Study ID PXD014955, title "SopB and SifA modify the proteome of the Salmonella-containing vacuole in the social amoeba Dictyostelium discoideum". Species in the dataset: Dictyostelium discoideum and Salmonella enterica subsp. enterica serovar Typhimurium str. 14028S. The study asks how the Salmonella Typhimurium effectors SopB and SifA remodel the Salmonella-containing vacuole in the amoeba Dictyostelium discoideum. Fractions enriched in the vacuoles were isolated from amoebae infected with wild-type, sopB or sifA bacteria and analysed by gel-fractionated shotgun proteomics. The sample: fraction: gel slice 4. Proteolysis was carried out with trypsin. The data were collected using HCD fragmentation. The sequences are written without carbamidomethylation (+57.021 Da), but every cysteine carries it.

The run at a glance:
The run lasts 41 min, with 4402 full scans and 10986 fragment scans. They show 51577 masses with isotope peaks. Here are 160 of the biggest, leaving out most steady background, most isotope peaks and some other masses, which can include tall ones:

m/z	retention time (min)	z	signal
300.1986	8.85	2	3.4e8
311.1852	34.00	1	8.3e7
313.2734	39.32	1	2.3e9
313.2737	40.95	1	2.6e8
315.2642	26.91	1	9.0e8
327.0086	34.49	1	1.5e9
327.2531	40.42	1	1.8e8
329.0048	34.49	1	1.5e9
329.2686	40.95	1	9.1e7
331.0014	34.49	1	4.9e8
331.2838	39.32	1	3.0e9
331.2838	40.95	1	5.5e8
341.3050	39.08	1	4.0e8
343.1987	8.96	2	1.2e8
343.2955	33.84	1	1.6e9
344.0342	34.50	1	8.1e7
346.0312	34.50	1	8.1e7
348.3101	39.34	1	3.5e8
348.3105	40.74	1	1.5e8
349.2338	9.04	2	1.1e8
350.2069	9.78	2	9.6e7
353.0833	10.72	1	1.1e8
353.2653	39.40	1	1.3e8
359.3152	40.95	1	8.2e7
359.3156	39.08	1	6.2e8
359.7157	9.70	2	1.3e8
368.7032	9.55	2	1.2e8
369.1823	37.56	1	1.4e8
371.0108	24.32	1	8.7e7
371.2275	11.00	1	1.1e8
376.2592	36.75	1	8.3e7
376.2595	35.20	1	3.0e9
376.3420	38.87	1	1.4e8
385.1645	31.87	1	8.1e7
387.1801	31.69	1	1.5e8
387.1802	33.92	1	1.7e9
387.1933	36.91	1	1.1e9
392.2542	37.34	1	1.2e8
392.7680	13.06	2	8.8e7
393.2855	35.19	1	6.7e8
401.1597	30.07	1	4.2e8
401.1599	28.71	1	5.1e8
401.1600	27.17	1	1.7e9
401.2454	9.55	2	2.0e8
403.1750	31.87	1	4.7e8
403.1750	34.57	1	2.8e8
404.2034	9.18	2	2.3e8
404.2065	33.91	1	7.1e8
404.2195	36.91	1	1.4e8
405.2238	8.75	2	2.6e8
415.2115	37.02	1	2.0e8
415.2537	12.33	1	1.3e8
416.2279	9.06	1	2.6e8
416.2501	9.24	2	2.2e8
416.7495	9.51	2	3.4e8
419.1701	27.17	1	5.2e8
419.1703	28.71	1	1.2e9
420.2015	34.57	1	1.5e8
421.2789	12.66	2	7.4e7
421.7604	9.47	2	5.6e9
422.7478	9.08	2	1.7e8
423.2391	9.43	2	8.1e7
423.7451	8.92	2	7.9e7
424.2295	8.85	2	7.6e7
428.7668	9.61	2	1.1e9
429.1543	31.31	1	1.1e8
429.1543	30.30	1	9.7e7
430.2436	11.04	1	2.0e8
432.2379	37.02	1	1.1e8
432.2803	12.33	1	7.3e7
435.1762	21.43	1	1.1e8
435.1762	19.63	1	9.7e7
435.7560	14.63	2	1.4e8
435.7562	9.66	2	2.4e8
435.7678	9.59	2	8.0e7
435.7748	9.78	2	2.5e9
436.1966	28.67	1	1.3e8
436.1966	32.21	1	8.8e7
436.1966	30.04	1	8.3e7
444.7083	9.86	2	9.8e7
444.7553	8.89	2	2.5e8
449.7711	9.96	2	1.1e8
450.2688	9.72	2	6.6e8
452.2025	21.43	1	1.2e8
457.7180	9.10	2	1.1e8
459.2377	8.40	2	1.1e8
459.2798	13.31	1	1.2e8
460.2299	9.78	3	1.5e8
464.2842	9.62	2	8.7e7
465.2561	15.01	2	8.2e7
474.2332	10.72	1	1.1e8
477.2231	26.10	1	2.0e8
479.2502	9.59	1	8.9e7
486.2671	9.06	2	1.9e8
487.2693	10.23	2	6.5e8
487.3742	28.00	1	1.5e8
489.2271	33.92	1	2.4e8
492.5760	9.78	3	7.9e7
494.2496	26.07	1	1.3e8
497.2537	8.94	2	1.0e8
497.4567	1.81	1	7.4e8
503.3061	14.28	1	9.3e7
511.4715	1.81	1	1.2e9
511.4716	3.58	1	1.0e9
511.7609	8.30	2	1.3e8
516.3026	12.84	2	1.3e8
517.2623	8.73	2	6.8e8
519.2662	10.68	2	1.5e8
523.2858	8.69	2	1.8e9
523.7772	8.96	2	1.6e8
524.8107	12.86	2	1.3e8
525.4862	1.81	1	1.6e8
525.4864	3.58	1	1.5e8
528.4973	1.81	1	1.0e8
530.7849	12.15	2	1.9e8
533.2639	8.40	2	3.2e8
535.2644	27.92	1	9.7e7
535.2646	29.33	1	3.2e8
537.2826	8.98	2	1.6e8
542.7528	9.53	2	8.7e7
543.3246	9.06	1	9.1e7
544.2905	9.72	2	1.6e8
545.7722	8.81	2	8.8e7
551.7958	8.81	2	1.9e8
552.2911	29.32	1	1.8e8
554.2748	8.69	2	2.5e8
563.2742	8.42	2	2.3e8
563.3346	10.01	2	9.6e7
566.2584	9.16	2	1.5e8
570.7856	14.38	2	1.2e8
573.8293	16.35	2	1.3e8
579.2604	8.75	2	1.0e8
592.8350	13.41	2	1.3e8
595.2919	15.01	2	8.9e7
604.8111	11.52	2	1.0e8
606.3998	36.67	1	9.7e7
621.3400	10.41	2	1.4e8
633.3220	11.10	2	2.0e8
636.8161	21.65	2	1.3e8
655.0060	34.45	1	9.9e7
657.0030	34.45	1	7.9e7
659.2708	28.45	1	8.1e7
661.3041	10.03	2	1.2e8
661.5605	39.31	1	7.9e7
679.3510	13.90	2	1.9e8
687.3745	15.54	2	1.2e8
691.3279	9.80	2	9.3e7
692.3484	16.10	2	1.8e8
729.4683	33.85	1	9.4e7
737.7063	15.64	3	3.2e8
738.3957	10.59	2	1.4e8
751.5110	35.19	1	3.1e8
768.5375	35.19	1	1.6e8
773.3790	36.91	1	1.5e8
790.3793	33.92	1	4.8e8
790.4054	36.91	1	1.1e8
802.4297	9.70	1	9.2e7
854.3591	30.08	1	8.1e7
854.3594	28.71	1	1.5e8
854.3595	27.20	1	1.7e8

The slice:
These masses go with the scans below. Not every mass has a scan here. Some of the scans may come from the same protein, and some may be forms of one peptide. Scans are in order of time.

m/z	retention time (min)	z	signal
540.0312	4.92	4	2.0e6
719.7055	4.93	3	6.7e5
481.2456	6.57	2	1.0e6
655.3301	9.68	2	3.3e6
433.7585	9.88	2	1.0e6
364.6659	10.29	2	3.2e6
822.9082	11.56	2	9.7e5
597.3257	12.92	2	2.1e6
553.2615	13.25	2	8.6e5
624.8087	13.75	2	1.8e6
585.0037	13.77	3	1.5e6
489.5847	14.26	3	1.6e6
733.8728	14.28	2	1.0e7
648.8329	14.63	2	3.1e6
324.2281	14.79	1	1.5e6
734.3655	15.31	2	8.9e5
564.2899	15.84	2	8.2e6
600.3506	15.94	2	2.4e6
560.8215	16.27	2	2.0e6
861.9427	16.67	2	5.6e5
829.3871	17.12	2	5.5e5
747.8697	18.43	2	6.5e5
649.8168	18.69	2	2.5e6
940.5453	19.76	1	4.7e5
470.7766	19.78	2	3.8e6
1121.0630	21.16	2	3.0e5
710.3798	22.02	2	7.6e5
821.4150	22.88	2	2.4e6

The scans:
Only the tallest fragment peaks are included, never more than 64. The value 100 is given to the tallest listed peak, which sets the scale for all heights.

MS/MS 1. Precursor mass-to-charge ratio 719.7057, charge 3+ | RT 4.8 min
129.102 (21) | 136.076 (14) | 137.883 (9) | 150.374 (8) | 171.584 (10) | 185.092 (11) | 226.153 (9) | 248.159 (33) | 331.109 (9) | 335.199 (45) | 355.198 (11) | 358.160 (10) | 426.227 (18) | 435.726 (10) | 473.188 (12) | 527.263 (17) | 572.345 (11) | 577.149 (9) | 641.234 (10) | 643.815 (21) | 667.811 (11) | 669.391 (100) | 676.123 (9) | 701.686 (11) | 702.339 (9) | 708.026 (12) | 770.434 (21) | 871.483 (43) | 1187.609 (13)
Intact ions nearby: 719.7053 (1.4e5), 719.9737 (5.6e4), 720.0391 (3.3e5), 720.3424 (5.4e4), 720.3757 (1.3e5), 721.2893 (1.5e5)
Matched peaks: y1-H2O (129.102) | b2 (226.153) | y6++ (335.199) | b3 (355.198) | b10-H2O++ (527.263) | y5 (572.345) | b12++ (643.815) | y6 (669.391) | y7 (770.434) | y8 (871.483) | y11 (1187.609)
Peptide: KPEPTTNTTTNTTTPAEKPK
Probability correct: 90%
From: RNA recognition motif-containing protein RRM (DDB_G0277957, Q54Z21)

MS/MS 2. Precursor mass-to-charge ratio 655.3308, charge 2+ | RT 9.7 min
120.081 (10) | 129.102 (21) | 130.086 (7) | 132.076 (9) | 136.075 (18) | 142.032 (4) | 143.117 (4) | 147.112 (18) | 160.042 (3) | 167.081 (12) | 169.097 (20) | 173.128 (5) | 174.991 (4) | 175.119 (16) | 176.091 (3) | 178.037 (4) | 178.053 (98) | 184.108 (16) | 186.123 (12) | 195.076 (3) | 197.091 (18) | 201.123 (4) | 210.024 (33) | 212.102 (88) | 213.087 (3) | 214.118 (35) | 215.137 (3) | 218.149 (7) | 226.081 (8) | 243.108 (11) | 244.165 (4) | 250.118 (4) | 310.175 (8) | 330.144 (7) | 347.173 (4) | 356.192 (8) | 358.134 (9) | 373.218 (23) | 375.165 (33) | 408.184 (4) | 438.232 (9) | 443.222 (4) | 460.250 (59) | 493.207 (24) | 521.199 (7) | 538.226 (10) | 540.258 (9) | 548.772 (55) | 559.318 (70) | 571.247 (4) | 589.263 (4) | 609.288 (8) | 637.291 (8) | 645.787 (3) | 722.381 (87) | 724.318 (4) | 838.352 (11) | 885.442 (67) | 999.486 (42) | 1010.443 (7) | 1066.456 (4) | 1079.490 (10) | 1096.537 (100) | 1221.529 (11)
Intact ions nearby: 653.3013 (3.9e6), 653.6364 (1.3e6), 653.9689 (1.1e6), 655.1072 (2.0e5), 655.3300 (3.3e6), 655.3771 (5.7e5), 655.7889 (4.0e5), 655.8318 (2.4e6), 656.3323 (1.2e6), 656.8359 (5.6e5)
Matched peaks: imm. Y (136.075) | y1 (175.119) | NP-CO internal (184.108) | a2 (186.123) | b2-NH3 (197.091) | NP internal (212.102) | b2 (214.118) | y3-NH3 (356.192) | y3 (373.218) | PNY internal (375.165) | b4-NH3 (408.184) | y7++ (443.222) | y4 (460.250) | PNYY internal (538.226) | y9-NH3++ (540.258) | y9++ (548.772) | y5 (559.318) | b5-NH3 (571.247) | PNYYV internal (637.291) | y6 (722.381) | y7 (885.442) | y8 (999.486) | y9 (1096.537)
Peptide: VNPNYYVSPTR
Probability correct: 99%
From: RRM domain-containing protein (DDB_G0270156, Q55C97)

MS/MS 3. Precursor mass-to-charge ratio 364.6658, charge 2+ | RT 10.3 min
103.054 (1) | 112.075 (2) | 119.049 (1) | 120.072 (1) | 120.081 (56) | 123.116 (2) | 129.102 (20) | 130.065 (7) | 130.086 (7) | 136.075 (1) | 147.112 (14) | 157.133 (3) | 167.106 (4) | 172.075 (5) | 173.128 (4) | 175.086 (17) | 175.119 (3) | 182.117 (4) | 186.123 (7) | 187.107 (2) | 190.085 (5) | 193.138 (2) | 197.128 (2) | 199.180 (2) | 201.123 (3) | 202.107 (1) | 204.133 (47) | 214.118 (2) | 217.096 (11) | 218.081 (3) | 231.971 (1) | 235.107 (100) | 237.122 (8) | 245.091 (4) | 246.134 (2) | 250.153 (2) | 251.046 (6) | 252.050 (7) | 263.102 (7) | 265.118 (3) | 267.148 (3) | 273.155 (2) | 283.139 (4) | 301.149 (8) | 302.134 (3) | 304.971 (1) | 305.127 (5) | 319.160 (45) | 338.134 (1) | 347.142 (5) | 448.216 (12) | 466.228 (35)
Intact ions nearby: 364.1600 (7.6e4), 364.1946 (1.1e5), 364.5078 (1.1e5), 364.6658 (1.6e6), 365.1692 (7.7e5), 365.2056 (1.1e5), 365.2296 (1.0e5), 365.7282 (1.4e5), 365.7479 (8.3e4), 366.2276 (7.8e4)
Matched peaks: none
Peptide: no peptide assigned

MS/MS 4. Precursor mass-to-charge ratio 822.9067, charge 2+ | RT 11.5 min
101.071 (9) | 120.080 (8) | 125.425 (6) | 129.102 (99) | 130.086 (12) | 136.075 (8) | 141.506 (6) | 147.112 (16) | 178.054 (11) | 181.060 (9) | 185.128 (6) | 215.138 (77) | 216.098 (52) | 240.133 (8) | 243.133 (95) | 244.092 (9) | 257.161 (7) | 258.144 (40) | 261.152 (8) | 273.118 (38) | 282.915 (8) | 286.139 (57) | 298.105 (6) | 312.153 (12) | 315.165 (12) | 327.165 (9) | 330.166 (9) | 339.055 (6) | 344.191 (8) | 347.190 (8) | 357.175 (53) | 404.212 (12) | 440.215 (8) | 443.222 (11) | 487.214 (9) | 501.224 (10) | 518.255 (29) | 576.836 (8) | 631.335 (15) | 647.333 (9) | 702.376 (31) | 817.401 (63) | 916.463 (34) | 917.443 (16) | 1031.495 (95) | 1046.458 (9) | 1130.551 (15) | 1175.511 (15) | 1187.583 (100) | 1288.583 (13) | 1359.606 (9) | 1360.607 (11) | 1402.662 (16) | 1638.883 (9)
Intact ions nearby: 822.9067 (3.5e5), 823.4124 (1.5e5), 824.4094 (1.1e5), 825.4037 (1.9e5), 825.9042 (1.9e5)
Matched peaks: imm. Q (101.071) | y1-H2O (129.102) | y1-NH3 (130.086) | y1 (147.112) | AL internal (185.128) | a2 (215.138) | SQ internal (216.098) | b2 (243.133) | NE internal (244.092) | y2-H2O (257.161) | y2-NH3 (258.144) | SQG internal (273.118) | VDA internal (286.139) | b3-H2O (312.153) | b3 (330.166) | LNE internal (357.175) | y3 (404.212) | b4-H2O (440.215) | y4-NH3 (501.224) | y4 (518.255) | y5 (631.335) | y6 (702.376) | y7 (817.401) | y8 (916.463) | y9 (1031.495) | y10 (1130.551) | y11 (1187.583) | y13 (1402.662)
Peptide: LESQGVDVDALNEQK
Probability correct: 99%
From: RRM domain-containing protein (DDB_G0270156, Q55C97)

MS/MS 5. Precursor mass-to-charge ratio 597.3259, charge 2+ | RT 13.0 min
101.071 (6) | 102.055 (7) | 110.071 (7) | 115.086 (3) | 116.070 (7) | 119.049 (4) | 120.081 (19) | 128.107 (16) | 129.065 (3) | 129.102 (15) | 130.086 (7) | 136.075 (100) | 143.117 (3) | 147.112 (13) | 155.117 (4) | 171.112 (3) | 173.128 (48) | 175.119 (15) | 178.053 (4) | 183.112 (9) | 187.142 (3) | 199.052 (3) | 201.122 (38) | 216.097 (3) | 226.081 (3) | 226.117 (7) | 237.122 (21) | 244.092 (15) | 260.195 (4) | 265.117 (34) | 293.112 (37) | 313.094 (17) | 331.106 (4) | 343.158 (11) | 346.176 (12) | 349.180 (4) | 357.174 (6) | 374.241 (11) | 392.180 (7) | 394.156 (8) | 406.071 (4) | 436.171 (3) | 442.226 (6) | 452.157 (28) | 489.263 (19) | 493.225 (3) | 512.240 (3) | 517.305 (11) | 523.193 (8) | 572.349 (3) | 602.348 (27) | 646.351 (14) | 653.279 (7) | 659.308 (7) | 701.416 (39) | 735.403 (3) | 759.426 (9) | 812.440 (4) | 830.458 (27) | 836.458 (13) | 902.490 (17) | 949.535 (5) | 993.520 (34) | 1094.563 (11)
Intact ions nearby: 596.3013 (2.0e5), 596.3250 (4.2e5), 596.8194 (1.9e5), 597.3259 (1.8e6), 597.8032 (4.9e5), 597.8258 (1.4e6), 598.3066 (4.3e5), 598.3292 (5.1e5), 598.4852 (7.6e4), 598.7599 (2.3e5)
Matched peaks: imm. E (102.055) | y1-H2O (129.102) | y1-NH3 (130.086) | imm. Y (136.075) | y1 (147.112) | a2 (173.128) | b2-H2O (183.112) | b2 (201.122) | TY-CO internal (237.122) | y2 (260.195) | TY internal (265.117) | YE internal (293.112) | IDN internal (343.158) | b3-H2O (346.176) | y3 (374.241) | YEV internal (392.180) | TYE internal (394.156) | VIDN internal (442.226) | y4 (489.263) | b4 (493.225) | y5 (602.348) | y6 (701.416) | y7-H2O (812.440) | y7 (830.458) | y8 (993.520) | y9 (1094.563)
Peptide: VTYEVIDNIK
Probability correct: 99%
From: RNA polymerase II complex component (cdc73, Q555G9)

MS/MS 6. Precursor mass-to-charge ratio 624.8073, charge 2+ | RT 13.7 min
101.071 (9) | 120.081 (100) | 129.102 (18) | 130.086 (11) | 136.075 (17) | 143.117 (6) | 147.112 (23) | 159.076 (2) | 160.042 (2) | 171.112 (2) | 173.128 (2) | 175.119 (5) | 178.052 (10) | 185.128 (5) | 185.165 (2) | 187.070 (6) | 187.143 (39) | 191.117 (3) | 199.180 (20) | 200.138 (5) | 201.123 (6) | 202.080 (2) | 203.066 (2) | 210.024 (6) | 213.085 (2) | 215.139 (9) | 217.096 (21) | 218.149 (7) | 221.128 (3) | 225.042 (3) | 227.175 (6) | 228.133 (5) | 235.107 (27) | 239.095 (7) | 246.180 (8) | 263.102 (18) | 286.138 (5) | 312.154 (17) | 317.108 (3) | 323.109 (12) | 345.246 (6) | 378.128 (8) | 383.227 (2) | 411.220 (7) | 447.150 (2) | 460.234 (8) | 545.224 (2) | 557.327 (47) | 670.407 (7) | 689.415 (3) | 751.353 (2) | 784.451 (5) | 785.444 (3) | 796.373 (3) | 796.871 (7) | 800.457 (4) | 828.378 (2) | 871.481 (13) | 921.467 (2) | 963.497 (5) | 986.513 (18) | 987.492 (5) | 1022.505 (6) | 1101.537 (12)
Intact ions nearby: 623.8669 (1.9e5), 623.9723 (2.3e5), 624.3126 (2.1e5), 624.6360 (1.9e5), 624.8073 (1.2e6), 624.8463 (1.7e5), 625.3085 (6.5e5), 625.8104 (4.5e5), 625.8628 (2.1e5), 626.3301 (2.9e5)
Matched peaks: imm. F (120.081) | y1-H2O (129.102) | y1-NH3 (130.086) | y1 (147.112) | NL-CO internal (200.138) | SN internal (202.080) | DS internal (203.066) | PD internal (213.085) | NL internal (228.133) | a2 (235.107) | y2 (246.180) | b2 (263.102) | PDV internal (312.154) | DSN internal (317.108) | y3 (345.246) | b3 (378.128) | PDVV internal (411.220) | b4-H2O (447.150) | y5 (557.327) | y6 (670.407) | y7 (784.451) | y8 (871.481) | y9 (986.513) | y10 (1101.537)
Peptide: FDDSNLPDVVK
Probability correct: 99%
From: RNA polymerase II complex component (cdc73, Q555G9)

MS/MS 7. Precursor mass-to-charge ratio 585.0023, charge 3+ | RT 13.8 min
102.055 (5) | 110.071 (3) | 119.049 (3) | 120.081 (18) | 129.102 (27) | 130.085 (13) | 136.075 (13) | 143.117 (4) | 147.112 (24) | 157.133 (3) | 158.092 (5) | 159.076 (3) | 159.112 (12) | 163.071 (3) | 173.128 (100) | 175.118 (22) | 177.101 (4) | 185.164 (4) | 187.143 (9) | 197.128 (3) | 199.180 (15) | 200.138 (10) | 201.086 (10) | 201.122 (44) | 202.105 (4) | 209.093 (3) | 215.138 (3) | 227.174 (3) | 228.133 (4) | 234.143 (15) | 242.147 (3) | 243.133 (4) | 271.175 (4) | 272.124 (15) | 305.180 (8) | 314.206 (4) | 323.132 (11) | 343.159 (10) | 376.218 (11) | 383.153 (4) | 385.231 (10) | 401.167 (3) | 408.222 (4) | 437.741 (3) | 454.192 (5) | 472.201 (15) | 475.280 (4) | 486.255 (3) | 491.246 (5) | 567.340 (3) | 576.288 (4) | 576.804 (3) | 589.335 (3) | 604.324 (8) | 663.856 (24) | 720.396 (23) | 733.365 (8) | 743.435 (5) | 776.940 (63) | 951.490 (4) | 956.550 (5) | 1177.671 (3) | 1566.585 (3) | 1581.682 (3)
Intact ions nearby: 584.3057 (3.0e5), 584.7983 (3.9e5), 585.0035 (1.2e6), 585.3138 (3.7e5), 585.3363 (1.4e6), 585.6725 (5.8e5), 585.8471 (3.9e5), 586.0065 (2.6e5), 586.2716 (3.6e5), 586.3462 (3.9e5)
Matched peaks: y1-H2O (129.102) | y1-NH3 (130.085) | y1 (147.112) | AS internal (159.076) | a2 (173.128) | IL-CO internal (199.180) | LN-CO internal (200.138) | b2 (201.122) | IL internal (227.174) | LN internal (228.133) | y2 (234.143) | y3 (305.180) | b3 (314.206) | y4 (376.218) | y5 (491.246) | y6 (604.324) | y12++ (663.856) | y13++ (720.396) | y14++ (776.940)
Peptide: SILLNRPQNIIDAASK
Probability correct: 99%
From: RRM domain-containing protein (DDB_G0270156, Q55C97)

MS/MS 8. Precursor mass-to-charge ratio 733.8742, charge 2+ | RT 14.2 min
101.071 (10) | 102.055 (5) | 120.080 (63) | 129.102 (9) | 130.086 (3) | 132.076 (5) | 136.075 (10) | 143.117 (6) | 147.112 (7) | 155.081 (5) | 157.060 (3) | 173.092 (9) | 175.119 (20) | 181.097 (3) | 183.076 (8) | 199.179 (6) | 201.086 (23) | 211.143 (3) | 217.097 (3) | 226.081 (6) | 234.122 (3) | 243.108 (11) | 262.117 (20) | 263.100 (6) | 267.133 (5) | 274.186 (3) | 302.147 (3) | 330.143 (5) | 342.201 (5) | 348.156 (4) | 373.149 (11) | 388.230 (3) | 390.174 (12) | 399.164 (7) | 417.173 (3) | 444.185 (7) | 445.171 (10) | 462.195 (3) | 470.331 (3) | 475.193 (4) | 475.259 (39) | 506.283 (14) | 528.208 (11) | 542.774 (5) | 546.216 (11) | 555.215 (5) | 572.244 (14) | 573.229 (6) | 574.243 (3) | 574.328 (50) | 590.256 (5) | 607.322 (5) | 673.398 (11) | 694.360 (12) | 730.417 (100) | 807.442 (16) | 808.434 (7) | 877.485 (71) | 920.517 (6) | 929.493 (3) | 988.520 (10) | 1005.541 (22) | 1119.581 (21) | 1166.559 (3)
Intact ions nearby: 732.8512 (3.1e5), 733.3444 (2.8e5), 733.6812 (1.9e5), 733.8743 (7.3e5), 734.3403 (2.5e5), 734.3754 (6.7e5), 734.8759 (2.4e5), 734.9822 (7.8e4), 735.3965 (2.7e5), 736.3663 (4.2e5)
Matched peaks: imm. Q (101.071) | a1 (102.055) | imm. F (120.080) | a2 (173.092) | y1 (175.119) | b2-H2O (183.076) | b2 (201.086) | FN-CO internal (234.122) | NQ internal (243.108) | FN internal (262.117) | y2 (274.186) | b3-H2O (330.143) | b3 (348.156) | y3 (388.230) | FNQ internal (390.174) | b4-H2O (444.185) | b4-NH3 (445.171) | b4 (462.195) | y4 (475.259) | b5-H2O (572.244) | b5-NH3 (573.229) | y5 (574.328) | b5 (590.256) | y6 (673.398) | y7 (730.417) | y8 (877.485) | y9-NH3 (988.520) | y9 (1005.541) | y10 (1119.581)
Peptide: EAFNQFGVVSNVR
Probability correct: 99%
From: RNA recognition motif-containing protein RRM (DDB_G0277957, Q54Z21)

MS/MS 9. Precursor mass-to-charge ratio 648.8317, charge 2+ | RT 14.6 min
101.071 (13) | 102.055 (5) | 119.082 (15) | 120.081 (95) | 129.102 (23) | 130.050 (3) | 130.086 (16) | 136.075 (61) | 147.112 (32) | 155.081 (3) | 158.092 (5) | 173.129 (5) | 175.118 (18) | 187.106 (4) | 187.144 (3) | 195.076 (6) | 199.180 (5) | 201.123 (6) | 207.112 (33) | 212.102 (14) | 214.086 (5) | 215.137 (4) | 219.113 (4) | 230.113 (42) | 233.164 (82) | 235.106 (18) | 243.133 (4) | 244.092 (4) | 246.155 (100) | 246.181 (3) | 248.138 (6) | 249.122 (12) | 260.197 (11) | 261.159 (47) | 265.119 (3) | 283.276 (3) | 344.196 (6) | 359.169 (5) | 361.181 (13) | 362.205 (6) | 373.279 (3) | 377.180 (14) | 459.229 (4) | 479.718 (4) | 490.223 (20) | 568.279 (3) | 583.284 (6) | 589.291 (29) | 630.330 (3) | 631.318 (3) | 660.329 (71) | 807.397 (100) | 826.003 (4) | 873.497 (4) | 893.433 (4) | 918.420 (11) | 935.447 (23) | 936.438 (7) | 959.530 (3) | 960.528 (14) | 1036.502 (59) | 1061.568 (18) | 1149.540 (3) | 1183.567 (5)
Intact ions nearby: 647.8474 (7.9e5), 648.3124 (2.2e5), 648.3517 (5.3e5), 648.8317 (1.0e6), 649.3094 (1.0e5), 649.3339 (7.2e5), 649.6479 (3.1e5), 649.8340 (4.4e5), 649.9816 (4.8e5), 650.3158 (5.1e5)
Matched peaks: imm. Q (101.071) | imm. E (102.055) | imm. F (120.081) | y1-NH3 (158.092) | y1 (175.118) | TQ-H2O internal (212.102) | FA internal (219.113) | TQ internal (230.113) | a2 (233.164) | y2 (246.155) | FT internal (249.122) | b2 (261.159) | b3-H2O (344.196) | FTQ-H2O internal (359.169) | y3 (361.181) | b3 (362.205) | FTQ internal (377.180) | y8-H2O++ (459.229) | y4 (490.223) | y10-H2O++ (583.284) | y5 (589.291) | y6 (660.329) | y7 (807.397) | y8-NH3 (918.420) | y8 (935.447) | y9 (1036.502) | y10 (1183.567)
Peptide: LFTQFAVEDAR
Probability correct: 99%
From: RRM domain-containing protein (DDB_G0270156, Q55C97)

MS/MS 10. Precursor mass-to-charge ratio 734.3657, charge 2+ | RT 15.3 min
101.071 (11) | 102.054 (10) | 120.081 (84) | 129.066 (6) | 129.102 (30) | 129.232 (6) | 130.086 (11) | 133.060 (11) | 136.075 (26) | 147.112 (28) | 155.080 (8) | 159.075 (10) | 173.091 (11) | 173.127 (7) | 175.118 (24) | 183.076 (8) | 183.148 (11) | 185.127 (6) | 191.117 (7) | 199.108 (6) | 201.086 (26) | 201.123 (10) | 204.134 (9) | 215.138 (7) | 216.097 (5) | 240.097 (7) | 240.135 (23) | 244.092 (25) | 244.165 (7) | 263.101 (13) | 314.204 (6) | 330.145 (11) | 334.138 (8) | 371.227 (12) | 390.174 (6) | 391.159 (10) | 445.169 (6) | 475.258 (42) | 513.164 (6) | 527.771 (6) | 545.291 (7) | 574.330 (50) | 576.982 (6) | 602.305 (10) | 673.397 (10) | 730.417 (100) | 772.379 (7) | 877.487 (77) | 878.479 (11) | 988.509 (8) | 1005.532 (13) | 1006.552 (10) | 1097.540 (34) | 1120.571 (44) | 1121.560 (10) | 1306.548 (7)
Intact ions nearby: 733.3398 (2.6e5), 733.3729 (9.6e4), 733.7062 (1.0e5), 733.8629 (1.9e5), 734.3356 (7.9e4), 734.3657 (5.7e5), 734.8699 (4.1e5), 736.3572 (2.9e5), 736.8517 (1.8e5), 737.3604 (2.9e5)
Compared with scan 8, this peptide measures about 0.98 Da heavier. Shared peaks include scan 8's b2, y1, y4, y5, y6, y7 and y8. Moved by the same mass: scan 8's y10 to 1120.571.
Matched peaks: imm. Q (101.071) | a1 (102.054) | imm. F (120.081) | a2 (173.091) | y1 (175.118) | b2-H2O (183.076) | b2 (201.086) | N(deam)Q-CO internal (216.097) | N(deam)Q internal (244.092) | FN(deam) internal (263.101) | b3-H2O (330.145) | AFN(deam) internal (334.138) | FN(deam)Q internal (391.159) | b4-H2O (445.169) | y4 (475.258) | y5 (574.330) | y6 (673.397) | y7 (730.417) | y8 (877.487) | y9-NH3 (988.509) | y10 (1120.571)
Peptide: EAFN(deam)QFGVVSNVR
Probability correct: 90%
From: RNA recognition motif-containing protein RRM (DDB_G0277957, Q54Z21)

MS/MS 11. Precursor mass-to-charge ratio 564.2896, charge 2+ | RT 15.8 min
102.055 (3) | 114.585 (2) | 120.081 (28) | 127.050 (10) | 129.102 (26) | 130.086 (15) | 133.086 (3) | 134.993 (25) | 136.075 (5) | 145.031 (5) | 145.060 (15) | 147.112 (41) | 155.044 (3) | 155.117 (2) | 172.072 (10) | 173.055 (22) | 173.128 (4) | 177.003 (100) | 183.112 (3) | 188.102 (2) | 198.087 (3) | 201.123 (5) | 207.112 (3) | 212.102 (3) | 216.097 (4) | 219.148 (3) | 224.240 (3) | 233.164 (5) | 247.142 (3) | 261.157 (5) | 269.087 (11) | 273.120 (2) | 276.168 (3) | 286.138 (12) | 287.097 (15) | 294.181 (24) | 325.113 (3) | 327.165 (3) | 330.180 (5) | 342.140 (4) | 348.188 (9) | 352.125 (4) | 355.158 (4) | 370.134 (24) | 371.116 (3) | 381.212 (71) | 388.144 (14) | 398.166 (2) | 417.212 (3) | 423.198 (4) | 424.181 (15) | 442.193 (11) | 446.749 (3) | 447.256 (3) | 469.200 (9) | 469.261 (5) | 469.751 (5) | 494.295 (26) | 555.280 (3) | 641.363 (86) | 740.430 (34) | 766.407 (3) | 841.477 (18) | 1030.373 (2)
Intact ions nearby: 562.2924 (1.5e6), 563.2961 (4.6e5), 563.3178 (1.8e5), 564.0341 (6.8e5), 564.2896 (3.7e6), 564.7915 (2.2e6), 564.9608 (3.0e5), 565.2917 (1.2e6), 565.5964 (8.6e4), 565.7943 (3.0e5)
Matched peaks: imm. F (120.081) | y1-H2O (129.102) | y1-NH3 (130.086) | a2 (145.060) | y1 (147.112) | b2-H2O (155.044) | GN internal (172.072) | b2 (173.055) | TV-CO internal (173.128) | TV-H2O internal (183.112) | NT-CO internal (188.102) | NT-H2O internal (198.087) | TV internal (201.123) | NT internal (216.097) | VF-CO internal (219.148) | FI-CO internal (233.164) | VF internal (247.142) | FI internal (261.157) | b3-H2O (269.087) | GNT internal (273.120) | y2-H2O (276.168) | b3 (287.097) | y2 (294.181) | TVF-H2O internal (330.180) | TVF internal (348.188) | b4-H2O (370.134) | b4-NH3 (371.116) | y3 (381.212) | b4 (388.144) | VFIS internal (447.256) | b5-H2O (469.200) | y8-H2O++ (469.261) | y8-NH3++ (469.751) | y4 (494.295) | precursor-H2O++ (555.280) | y5 (641.363) | y6 (740.430) | y7 (841.477)
Peptide: DGNTVFISFK
Probability correct: 99%
From: RNA recognition motif-containing protein RRM (DDB_G0277957, Q54Z21)

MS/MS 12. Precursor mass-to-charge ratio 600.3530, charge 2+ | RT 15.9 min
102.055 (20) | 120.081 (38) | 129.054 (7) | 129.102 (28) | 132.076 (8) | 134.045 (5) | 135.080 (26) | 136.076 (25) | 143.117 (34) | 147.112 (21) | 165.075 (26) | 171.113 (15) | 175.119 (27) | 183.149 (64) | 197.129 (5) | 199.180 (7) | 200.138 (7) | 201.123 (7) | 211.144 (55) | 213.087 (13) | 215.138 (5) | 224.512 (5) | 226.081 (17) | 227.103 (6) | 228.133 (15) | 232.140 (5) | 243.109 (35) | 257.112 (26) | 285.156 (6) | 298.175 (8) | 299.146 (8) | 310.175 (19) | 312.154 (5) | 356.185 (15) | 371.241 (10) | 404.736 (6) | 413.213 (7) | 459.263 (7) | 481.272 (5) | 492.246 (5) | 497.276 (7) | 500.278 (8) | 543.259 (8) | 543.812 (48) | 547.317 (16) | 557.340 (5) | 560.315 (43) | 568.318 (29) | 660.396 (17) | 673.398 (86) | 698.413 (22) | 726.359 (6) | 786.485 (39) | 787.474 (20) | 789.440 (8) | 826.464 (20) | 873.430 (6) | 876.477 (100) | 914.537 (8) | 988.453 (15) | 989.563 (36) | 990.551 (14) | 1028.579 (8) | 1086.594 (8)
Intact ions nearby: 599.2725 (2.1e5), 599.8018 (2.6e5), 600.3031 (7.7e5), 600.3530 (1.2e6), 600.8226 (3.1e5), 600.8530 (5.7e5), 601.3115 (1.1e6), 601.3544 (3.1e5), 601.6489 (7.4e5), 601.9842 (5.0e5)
Matched peaks: imm. E (102.055) | y1 (175.119) | a2 (183.149) | b2 (211.144) | PIS internal (298.175) | y3-H2O (371.241) | y4-NH3 (459.263) | y10++ (543.812) | y5 (547.317) | y6 (660.396) | y7 (789.440) | y8 (876.477) | y9 (989.563) | y10 (1086.594)
Peptide: IPISELASTLR
Probability correct: 98%
From: glycine--tRNA ligase (glyS, Q54PF9)
Likely also present: GLNQILTNIGR, 2+, precursor 599.85. Ions: b2 (171.113) | y2 (232.140) | b3 (285.156) | b4 (413.213) | y5 (560.315) | y6 (673.398) | y7 (786.485) | y8 (914.537) | y9 (1028.579)

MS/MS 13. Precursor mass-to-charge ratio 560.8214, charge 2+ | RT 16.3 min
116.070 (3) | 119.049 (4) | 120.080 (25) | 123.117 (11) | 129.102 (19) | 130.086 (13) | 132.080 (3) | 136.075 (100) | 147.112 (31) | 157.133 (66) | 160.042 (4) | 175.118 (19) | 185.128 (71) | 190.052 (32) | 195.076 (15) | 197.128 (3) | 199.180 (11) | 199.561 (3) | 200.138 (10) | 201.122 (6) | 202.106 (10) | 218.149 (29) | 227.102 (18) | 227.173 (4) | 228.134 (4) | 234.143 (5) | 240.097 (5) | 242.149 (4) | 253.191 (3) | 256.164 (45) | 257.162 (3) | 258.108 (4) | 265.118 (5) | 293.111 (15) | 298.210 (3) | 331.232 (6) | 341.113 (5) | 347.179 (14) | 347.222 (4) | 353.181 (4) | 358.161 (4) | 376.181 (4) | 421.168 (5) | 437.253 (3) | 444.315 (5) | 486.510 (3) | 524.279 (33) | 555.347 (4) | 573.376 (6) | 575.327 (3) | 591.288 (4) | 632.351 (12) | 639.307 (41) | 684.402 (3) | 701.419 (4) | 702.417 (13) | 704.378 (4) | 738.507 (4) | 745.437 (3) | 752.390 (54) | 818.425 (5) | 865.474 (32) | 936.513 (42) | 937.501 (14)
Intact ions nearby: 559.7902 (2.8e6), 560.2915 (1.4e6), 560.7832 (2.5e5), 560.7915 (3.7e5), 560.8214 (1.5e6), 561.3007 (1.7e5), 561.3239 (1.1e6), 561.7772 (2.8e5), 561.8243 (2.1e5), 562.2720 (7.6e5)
Matched peaks: imm. Y (136.075) | a2 (157.133) | y1 (175.118) | b2 (185.128) | LL-CO internal (199.180) | LL internal (227.173) | b3 (256.164) | y2-NH3 (257.162) | LAL internal (298.210) | y3 (437.253) | y4 (524.279) | y5 (639.307) | y6 (752.390) | y7 (865.474) | y8 (936.513)
Peptide: ALALLDSYVR
Probability correct: 99%
From: FAD-binding PCMH-type domain-containing protein (DDB_G0267624, Q55GL1)

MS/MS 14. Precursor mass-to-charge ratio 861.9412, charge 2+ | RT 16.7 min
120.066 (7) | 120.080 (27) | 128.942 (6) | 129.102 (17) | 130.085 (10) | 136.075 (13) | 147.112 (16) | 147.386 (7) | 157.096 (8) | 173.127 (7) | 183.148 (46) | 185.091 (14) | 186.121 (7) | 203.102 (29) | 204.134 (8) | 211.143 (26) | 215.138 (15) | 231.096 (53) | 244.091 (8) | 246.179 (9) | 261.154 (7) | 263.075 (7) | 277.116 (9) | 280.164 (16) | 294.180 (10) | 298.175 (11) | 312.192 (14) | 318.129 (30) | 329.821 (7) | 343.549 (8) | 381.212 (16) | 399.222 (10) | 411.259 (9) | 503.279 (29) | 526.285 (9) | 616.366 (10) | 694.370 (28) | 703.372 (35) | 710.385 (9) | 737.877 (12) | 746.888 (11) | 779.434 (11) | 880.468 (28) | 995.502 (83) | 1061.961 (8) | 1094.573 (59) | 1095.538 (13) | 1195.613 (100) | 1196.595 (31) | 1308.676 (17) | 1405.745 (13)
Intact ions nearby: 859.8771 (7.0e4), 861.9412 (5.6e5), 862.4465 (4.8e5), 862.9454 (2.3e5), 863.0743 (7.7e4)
Matched peaks: y1-H2O (129.102) | y1-NH3 (130.085) | imm. Y (136.075) | y1 (147.112) | SP-CO internal (157.096) | PL-CO internal (183.148) | SP internal (185.091) | a2 (203.102) | PL internal (211.143) | LT internal (215.138) | b2 (231.096) | y2 (246.179) | SPL-H2O internal (280.164) | PLT-H2O internal (294.180) | SPL internal (298.175) | PLT internal (312.192) | b3 (318.129) | SPLT internal (399.222) | PLTV internal (411.259) | y4 (503.279) | PLTVD internal (526.285) | y5 (616.366) | y12-H2O++ (694.370) | y12++ (703.372) | b7-H2O (710.385) | y13-H2O++ (737.877) | y13++ (746.888) | y6 (779.434) | y7 (880.468) | y8 (995.502) | y9 (1094.573) | y10 (1195.613) | y11 (1308.676) | y12 (1405.745)
Peptide: TESPLTVDTYIEQVK
Probability correct: 99%
From: RNA polymerase II complex component (cdc73, Q555G9)

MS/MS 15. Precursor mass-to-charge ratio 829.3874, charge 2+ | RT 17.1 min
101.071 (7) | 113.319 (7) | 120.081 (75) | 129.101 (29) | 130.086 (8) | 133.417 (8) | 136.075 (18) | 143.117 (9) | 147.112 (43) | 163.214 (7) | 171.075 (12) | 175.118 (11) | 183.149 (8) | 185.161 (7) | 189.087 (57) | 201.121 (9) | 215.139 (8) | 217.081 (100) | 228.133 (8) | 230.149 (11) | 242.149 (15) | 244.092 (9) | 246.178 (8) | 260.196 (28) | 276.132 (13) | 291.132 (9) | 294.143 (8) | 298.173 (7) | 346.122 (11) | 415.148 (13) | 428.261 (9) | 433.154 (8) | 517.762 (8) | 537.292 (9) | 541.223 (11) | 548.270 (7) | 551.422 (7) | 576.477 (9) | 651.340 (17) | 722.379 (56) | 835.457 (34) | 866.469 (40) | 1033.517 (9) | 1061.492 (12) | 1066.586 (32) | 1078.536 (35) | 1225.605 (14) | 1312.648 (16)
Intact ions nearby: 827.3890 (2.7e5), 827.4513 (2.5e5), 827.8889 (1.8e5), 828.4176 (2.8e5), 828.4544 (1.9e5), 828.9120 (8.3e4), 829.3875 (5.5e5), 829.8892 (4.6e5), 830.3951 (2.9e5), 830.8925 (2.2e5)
Matched peaks: imm. Q (101.071) | imm. F (120.081) | y1-H2O (129.101) | y1-NH3 (130.086) | imm. Y (136.075) | y1 (147.112) | a2 (189.087) | b2 (217.081) | QL internal (242.149) | DQ internal (244.092) | y2 (260.196) | b3 (346.122) | b4-H2O (415.148) | b4 (433.154) | y4 (537.292) | y5 (651.340) | y6 (722.379) | y7 (835.457) | y9 (1078.536) | y10 (1225.605) | y11 (1312.648)
Peptide: SEESFDQLANNYLK
Probability correct: 99%
From: RRM domain-containing protein (DDB_G0270156, Q55C97)

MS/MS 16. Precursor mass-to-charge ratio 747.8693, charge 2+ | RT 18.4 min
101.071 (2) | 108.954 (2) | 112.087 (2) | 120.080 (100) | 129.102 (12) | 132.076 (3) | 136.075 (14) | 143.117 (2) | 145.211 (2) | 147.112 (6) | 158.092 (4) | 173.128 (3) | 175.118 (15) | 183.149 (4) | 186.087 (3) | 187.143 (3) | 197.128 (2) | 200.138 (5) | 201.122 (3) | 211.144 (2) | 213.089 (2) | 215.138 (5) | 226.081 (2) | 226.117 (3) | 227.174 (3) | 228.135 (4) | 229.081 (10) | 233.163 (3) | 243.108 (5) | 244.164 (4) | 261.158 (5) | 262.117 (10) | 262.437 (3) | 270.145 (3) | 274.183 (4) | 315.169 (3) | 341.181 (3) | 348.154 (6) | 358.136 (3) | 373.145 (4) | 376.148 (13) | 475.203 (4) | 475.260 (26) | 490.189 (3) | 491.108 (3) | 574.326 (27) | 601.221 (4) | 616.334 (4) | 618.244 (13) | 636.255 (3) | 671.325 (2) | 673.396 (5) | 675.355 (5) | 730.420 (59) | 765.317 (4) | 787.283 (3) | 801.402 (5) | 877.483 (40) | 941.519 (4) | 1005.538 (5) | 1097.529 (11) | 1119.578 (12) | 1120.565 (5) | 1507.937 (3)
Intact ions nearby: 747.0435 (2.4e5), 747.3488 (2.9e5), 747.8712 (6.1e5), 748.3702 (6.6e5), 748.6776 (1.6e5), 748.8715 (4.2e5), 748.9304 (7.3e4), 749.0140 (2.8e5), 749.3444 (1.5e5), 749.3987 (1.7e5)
Relative to scan 8, the neutral mass is about 27.99 Da heavier. The peaks in common include that scan's y2, y4, y5, y6, y7, y8, y9 and y10. Moved by the same mass: scan 8's b2 to 229.081, b3 to 376.148, b4 to 490.189, b5 to 618.244.
Matched peaks: imm. Q (101.071) | imm. R-NH3 (112.087) | imm. F (120.080) | y1-NH3 (158.092) | y1 (175.118) | b2 (229.081) | NQ internal (243.108) | FN internal (262.117) | y2 (274.183) | a3 (348.154) | b3-H2O (358.136) | b3 (376.148) | y4 (475.260) | b4 (490.189) | y5 (574.326) | b5-NH3 (601.221) | b5 (618.244) | y6 (673.396) | y7 (730.420) | b6 (765.317) | y8 (877.483) | y9 (1005.538) | y10 (1119.578)
Peptide: (fo)-EAFNQFGVVSNVR
Probability correct: 90%
From: RNA recognition motif-containing protein RRM (DDB_G0277957, Q54Z21)

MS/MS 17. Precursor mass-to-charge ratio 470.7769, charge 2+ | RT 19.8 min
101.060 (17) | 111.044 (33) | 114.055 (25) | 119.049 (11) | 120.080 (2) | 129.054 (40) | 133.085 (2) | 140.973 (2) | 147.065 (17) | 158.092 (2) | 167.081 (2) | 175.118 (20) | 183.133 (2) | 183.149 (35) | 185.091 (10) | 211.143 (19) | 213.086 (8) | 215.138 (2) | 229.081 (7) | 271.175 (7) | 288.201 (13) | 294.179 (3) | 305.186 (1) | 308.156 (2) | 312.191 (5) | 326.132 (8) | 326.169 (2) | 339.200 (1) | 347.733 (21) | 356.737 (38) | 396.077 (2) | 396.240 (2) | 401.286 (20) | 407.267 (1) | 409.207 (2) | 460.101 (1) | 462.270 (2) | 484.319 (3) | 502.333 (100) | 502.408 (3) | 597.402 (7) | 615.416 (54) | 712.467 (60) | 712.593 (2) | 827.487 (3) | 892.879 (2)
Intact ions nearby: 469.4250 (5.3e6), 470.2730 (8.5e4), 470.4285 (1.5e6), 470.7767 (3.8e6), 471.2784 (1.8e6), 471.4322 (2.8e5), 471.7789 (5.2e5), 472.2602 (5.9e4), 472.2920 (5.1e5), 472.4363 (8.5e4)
Matched peaks: b1 (114.055) | y1-NH3 (158.092) | y1 (175.118) | PL-CO internal (183.149) | DP-CO internal (185.091) | PL internal (211.143) | DP internal (213.086) | LT internal (215.138) | b2 (229.081) | y2-NH3 (271.175) | y2 (288.201) | PLT-H2O internal (294.179) | PLT internal (312.191) | b3 (326.132) | DPL internal (326.169) | y6-H2O++ (347.733) | y6++ (356.737) | y3 (401.286) | y4-H2O (484.319) | y4 (502.333) | y5-H2O (597.402) | y5 (615.416) | y6 (712.467) | y7 (827.487)
Peptide: (ac)-ADPLTILR
Probability correct: 99%
From: RNA polymerase II complex component (cdc73, Q555G9)

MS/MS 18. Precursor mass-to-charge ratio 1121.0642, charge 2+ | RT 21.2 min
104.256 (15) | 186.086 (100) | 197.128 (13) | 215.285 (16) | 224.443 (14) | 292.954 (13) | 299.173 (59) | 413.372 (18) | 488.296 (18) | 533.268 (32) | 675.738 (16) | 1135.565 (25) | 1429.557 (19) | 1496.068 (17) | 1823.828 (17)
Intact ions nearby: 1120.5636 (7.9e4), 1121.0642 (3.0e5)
Matched peaks: b2 (186.086) | b3 (299.173) | y5 (533.268) | y10 (1135.565)
Peptide: ANILTSYDNINEFLVNNSAK picked at isotope +1
Probability correct: 60%
Other contenders: something unlisted [40%]
From: RNA recognition motif-containing protein RRM (DDB_G0277957, Q54Z21), if the peptide is right

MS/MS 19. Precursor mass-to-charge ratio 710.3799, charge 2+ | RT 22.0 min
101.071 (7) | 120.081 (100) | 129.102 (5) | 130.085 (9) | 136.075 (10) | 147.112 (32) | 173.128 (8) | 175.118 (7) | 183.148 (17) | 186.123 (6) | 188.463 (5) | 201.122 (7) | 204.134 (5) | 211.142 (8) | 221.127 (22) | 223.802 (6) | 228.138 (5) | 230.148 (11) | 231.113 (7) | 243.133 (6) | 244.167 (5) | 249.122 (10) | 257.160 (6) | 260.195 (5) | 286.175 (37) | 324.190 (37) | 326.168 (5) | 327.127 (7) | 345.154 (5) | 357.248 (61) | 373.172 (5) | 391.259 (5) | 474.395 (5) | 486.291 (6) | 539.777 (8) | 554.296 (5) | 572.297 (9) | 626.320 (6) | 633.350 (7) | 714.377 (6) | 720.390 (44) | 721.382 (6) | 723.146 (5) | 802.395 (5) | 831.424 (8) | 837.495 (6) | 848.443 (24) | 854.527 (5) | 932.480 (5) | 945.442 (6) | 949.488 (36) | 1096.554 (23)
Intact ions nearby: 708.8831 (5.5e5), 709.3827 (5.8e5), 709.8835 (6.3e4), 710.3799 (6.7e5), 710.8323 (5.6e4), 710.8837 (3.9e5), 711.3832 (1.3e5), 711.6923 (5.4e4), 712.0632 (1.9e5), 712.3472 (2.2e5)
Matched peaks: imm. Q (101.071) | imm. F (120.081) | y1-H2O (129.102) | y1-NH3 (130.085) | y1 (147.112) | PI-CO internal (183.148) | PI internal (211.142) | FT-CO internal (221.127) | FT-H2O internal (231.113) | FT internal (249.122) | y2 (260.195) | b3 (324.190) | y3 (357.248) | y4 (486.291) | y9-H2O++ (539.777) | b5-H2O (554.296) | b5 (572.297) | y5 (633.350) | y6 (720.390) | y7-NH3 (831.424) | y7 (848.443) | y8-NH3 (932.480) | y8 (949.488) | y9 (1096.554)
Peptide: (pyro)-QLVFTQSFEPIK
Probability correct: 99%
From: Probable inactive serine/threonine-protein kinase slob2 (slob2, Q54WZ5)

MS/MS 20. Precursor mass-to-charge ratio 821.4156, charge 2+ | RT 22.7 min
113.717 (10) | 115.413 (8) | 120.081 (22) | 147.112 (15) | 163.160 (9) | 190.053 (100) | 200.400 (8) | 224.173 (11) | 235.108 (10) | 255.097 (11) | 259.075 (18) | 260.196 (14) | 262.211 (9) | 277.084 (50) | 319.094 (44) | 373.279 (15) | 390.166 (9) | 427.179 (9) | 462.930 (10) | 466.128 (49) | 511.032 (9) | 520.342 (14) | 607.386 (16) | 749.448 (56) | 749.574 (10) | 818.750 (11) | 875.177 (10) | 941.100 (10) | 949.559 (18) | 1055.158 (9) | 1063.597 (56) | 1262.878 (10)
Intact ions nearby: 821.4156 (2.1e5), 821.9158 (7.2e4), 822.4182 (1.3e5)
Matched peaks: imm. F (120.081) | y1 (147.112) | b1 (190.053) | SF internal (235.108) | b2-CH4SO (255.097) | EM(ox)-H2O internal (259.075) | y2 (260.196) | EM(ox) internal (277.084) | b2 (319.094) | y3 (373.279) | EM(ox)I internal (390.166) | b3 (466.128) | y4 (520.342) | y5 (607.386) | y7 (749.448) | y9 (949.559) | y10 (1063.597)
Peptide: (ac)-M(ox)EM(ox)INTVAASFLLK
Probability correct: 99%
From: RNA recognition motif-containing protein RRM (DDB_G0277957, Q54Z21)

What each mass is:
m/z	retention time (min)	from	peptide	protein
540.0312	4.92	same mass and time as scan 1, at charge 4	KPEPTTNTTTNTTTPAEKPK	RNA recognition motif-containing protein RRM (Q54Z21)
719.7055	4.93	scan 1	KPEPTTNTTTNTTTPAEKPK	RNA recognition motif-containing protein RRM (Q54Z21)
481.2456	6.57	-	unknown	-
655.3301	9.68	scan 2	VNPNYYVSPTR	RRM domain-containing protein (Q55C97)
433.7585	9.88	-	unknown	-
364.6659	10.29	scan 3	unknown	-
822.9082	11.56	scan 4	LESQGVDVDALNEQK	RRM domain-containing protein (Q55C97)
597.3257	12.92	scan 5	VTYEVIDNIK	cdc73
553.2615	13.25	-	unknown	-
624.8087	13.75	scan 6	FDDSNLPDVVK	cdc73
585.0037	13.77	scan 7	SILLNRPQNIIDAASK	RRM domain-containing protein (Q55C97)
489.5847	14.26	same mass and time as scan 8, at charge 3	EAFNQFGVVSNVR	RNA recognition motif-containing protein RRM (Q54Z21)
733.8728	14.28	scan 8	EAFNQFGVVSNVR	RNA recognition motif-containing protein RRM (Q54Z21)
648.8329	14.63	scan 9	LFTQFAVEDAR	RRM domain-containing protein (Q55C97)
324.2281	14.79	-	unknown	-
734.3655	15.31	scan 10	EAFN(deam)QFGVVSNVR	RNA recognition motif-containing protein RRM (Q54Z21)
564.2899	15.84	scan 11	DGNTVFISFK	RNA recognition motif-containing protein RRM (Q54Z21)
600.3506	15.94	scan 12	IPISELASTLR	glyS
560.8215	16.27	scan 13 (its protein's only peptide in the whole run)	ALALLDSYVR	FAD-binding PCMH-type domain-containing protein (Q55GL1) (rests on one peptide)
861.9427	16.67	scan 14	TESPLTVDTYIEQVK	cdc73
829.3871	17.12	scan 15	SEESFDQLANNYLK	RRM domain-containing protein (Q55C97)
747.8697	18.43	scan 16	(fo)-EAFNQFGVVSNVR	RNA recognition motif-containing protein RRM (Q54Z21)
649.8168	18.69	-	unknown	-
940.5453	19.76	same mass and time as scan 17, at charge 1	(ac)-ADPLTILR	cdc73
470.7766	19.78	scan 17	(ac)-ADPLTILR	cdc73
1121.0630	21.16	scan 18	ANILTSYDNINEFLVNNSAK picked at isotope +1 (uncertain)	RNA recognition motif-containing protein RRM (Q54Z21), if the peptide is right
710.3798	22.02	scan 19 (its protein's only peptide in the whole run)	(pyro)-QLVFTQSFEPIK	slob2 (rests on one peptide)
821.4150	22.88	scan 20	(ac)-M(ox)EM(ox)INTVAASFLLK	RNA recognition motif-containing protein RRM (Q54Z21)

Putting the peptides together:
- Scans 1, 8, 10, 11, 16 and 20: 4 peptides of RNA recognition motif-containing protein RRM (DDB_G0277957, Q54Z21). These scans cover residues 1-14, 244-263, 347-356 and 367-379 of its 516 residues. Scan 18 may belong here too.
- Scans 2, 4, 7, 9 and 15: 5 peptides of RRM domain-containing protein (DDB_G0270156, Q55C97). These scans cover residues 577-587, 680-690, 756-770, 851-866 and 870-883 of its 900 residues.
- Scans 5, 6, 14 and 17: 4 peptides of RNA polymerase II complex component (cdc73, Q555G9). These scans cover residues 2-9, 254-268, 428-437 and 481-491 of its 532 residues.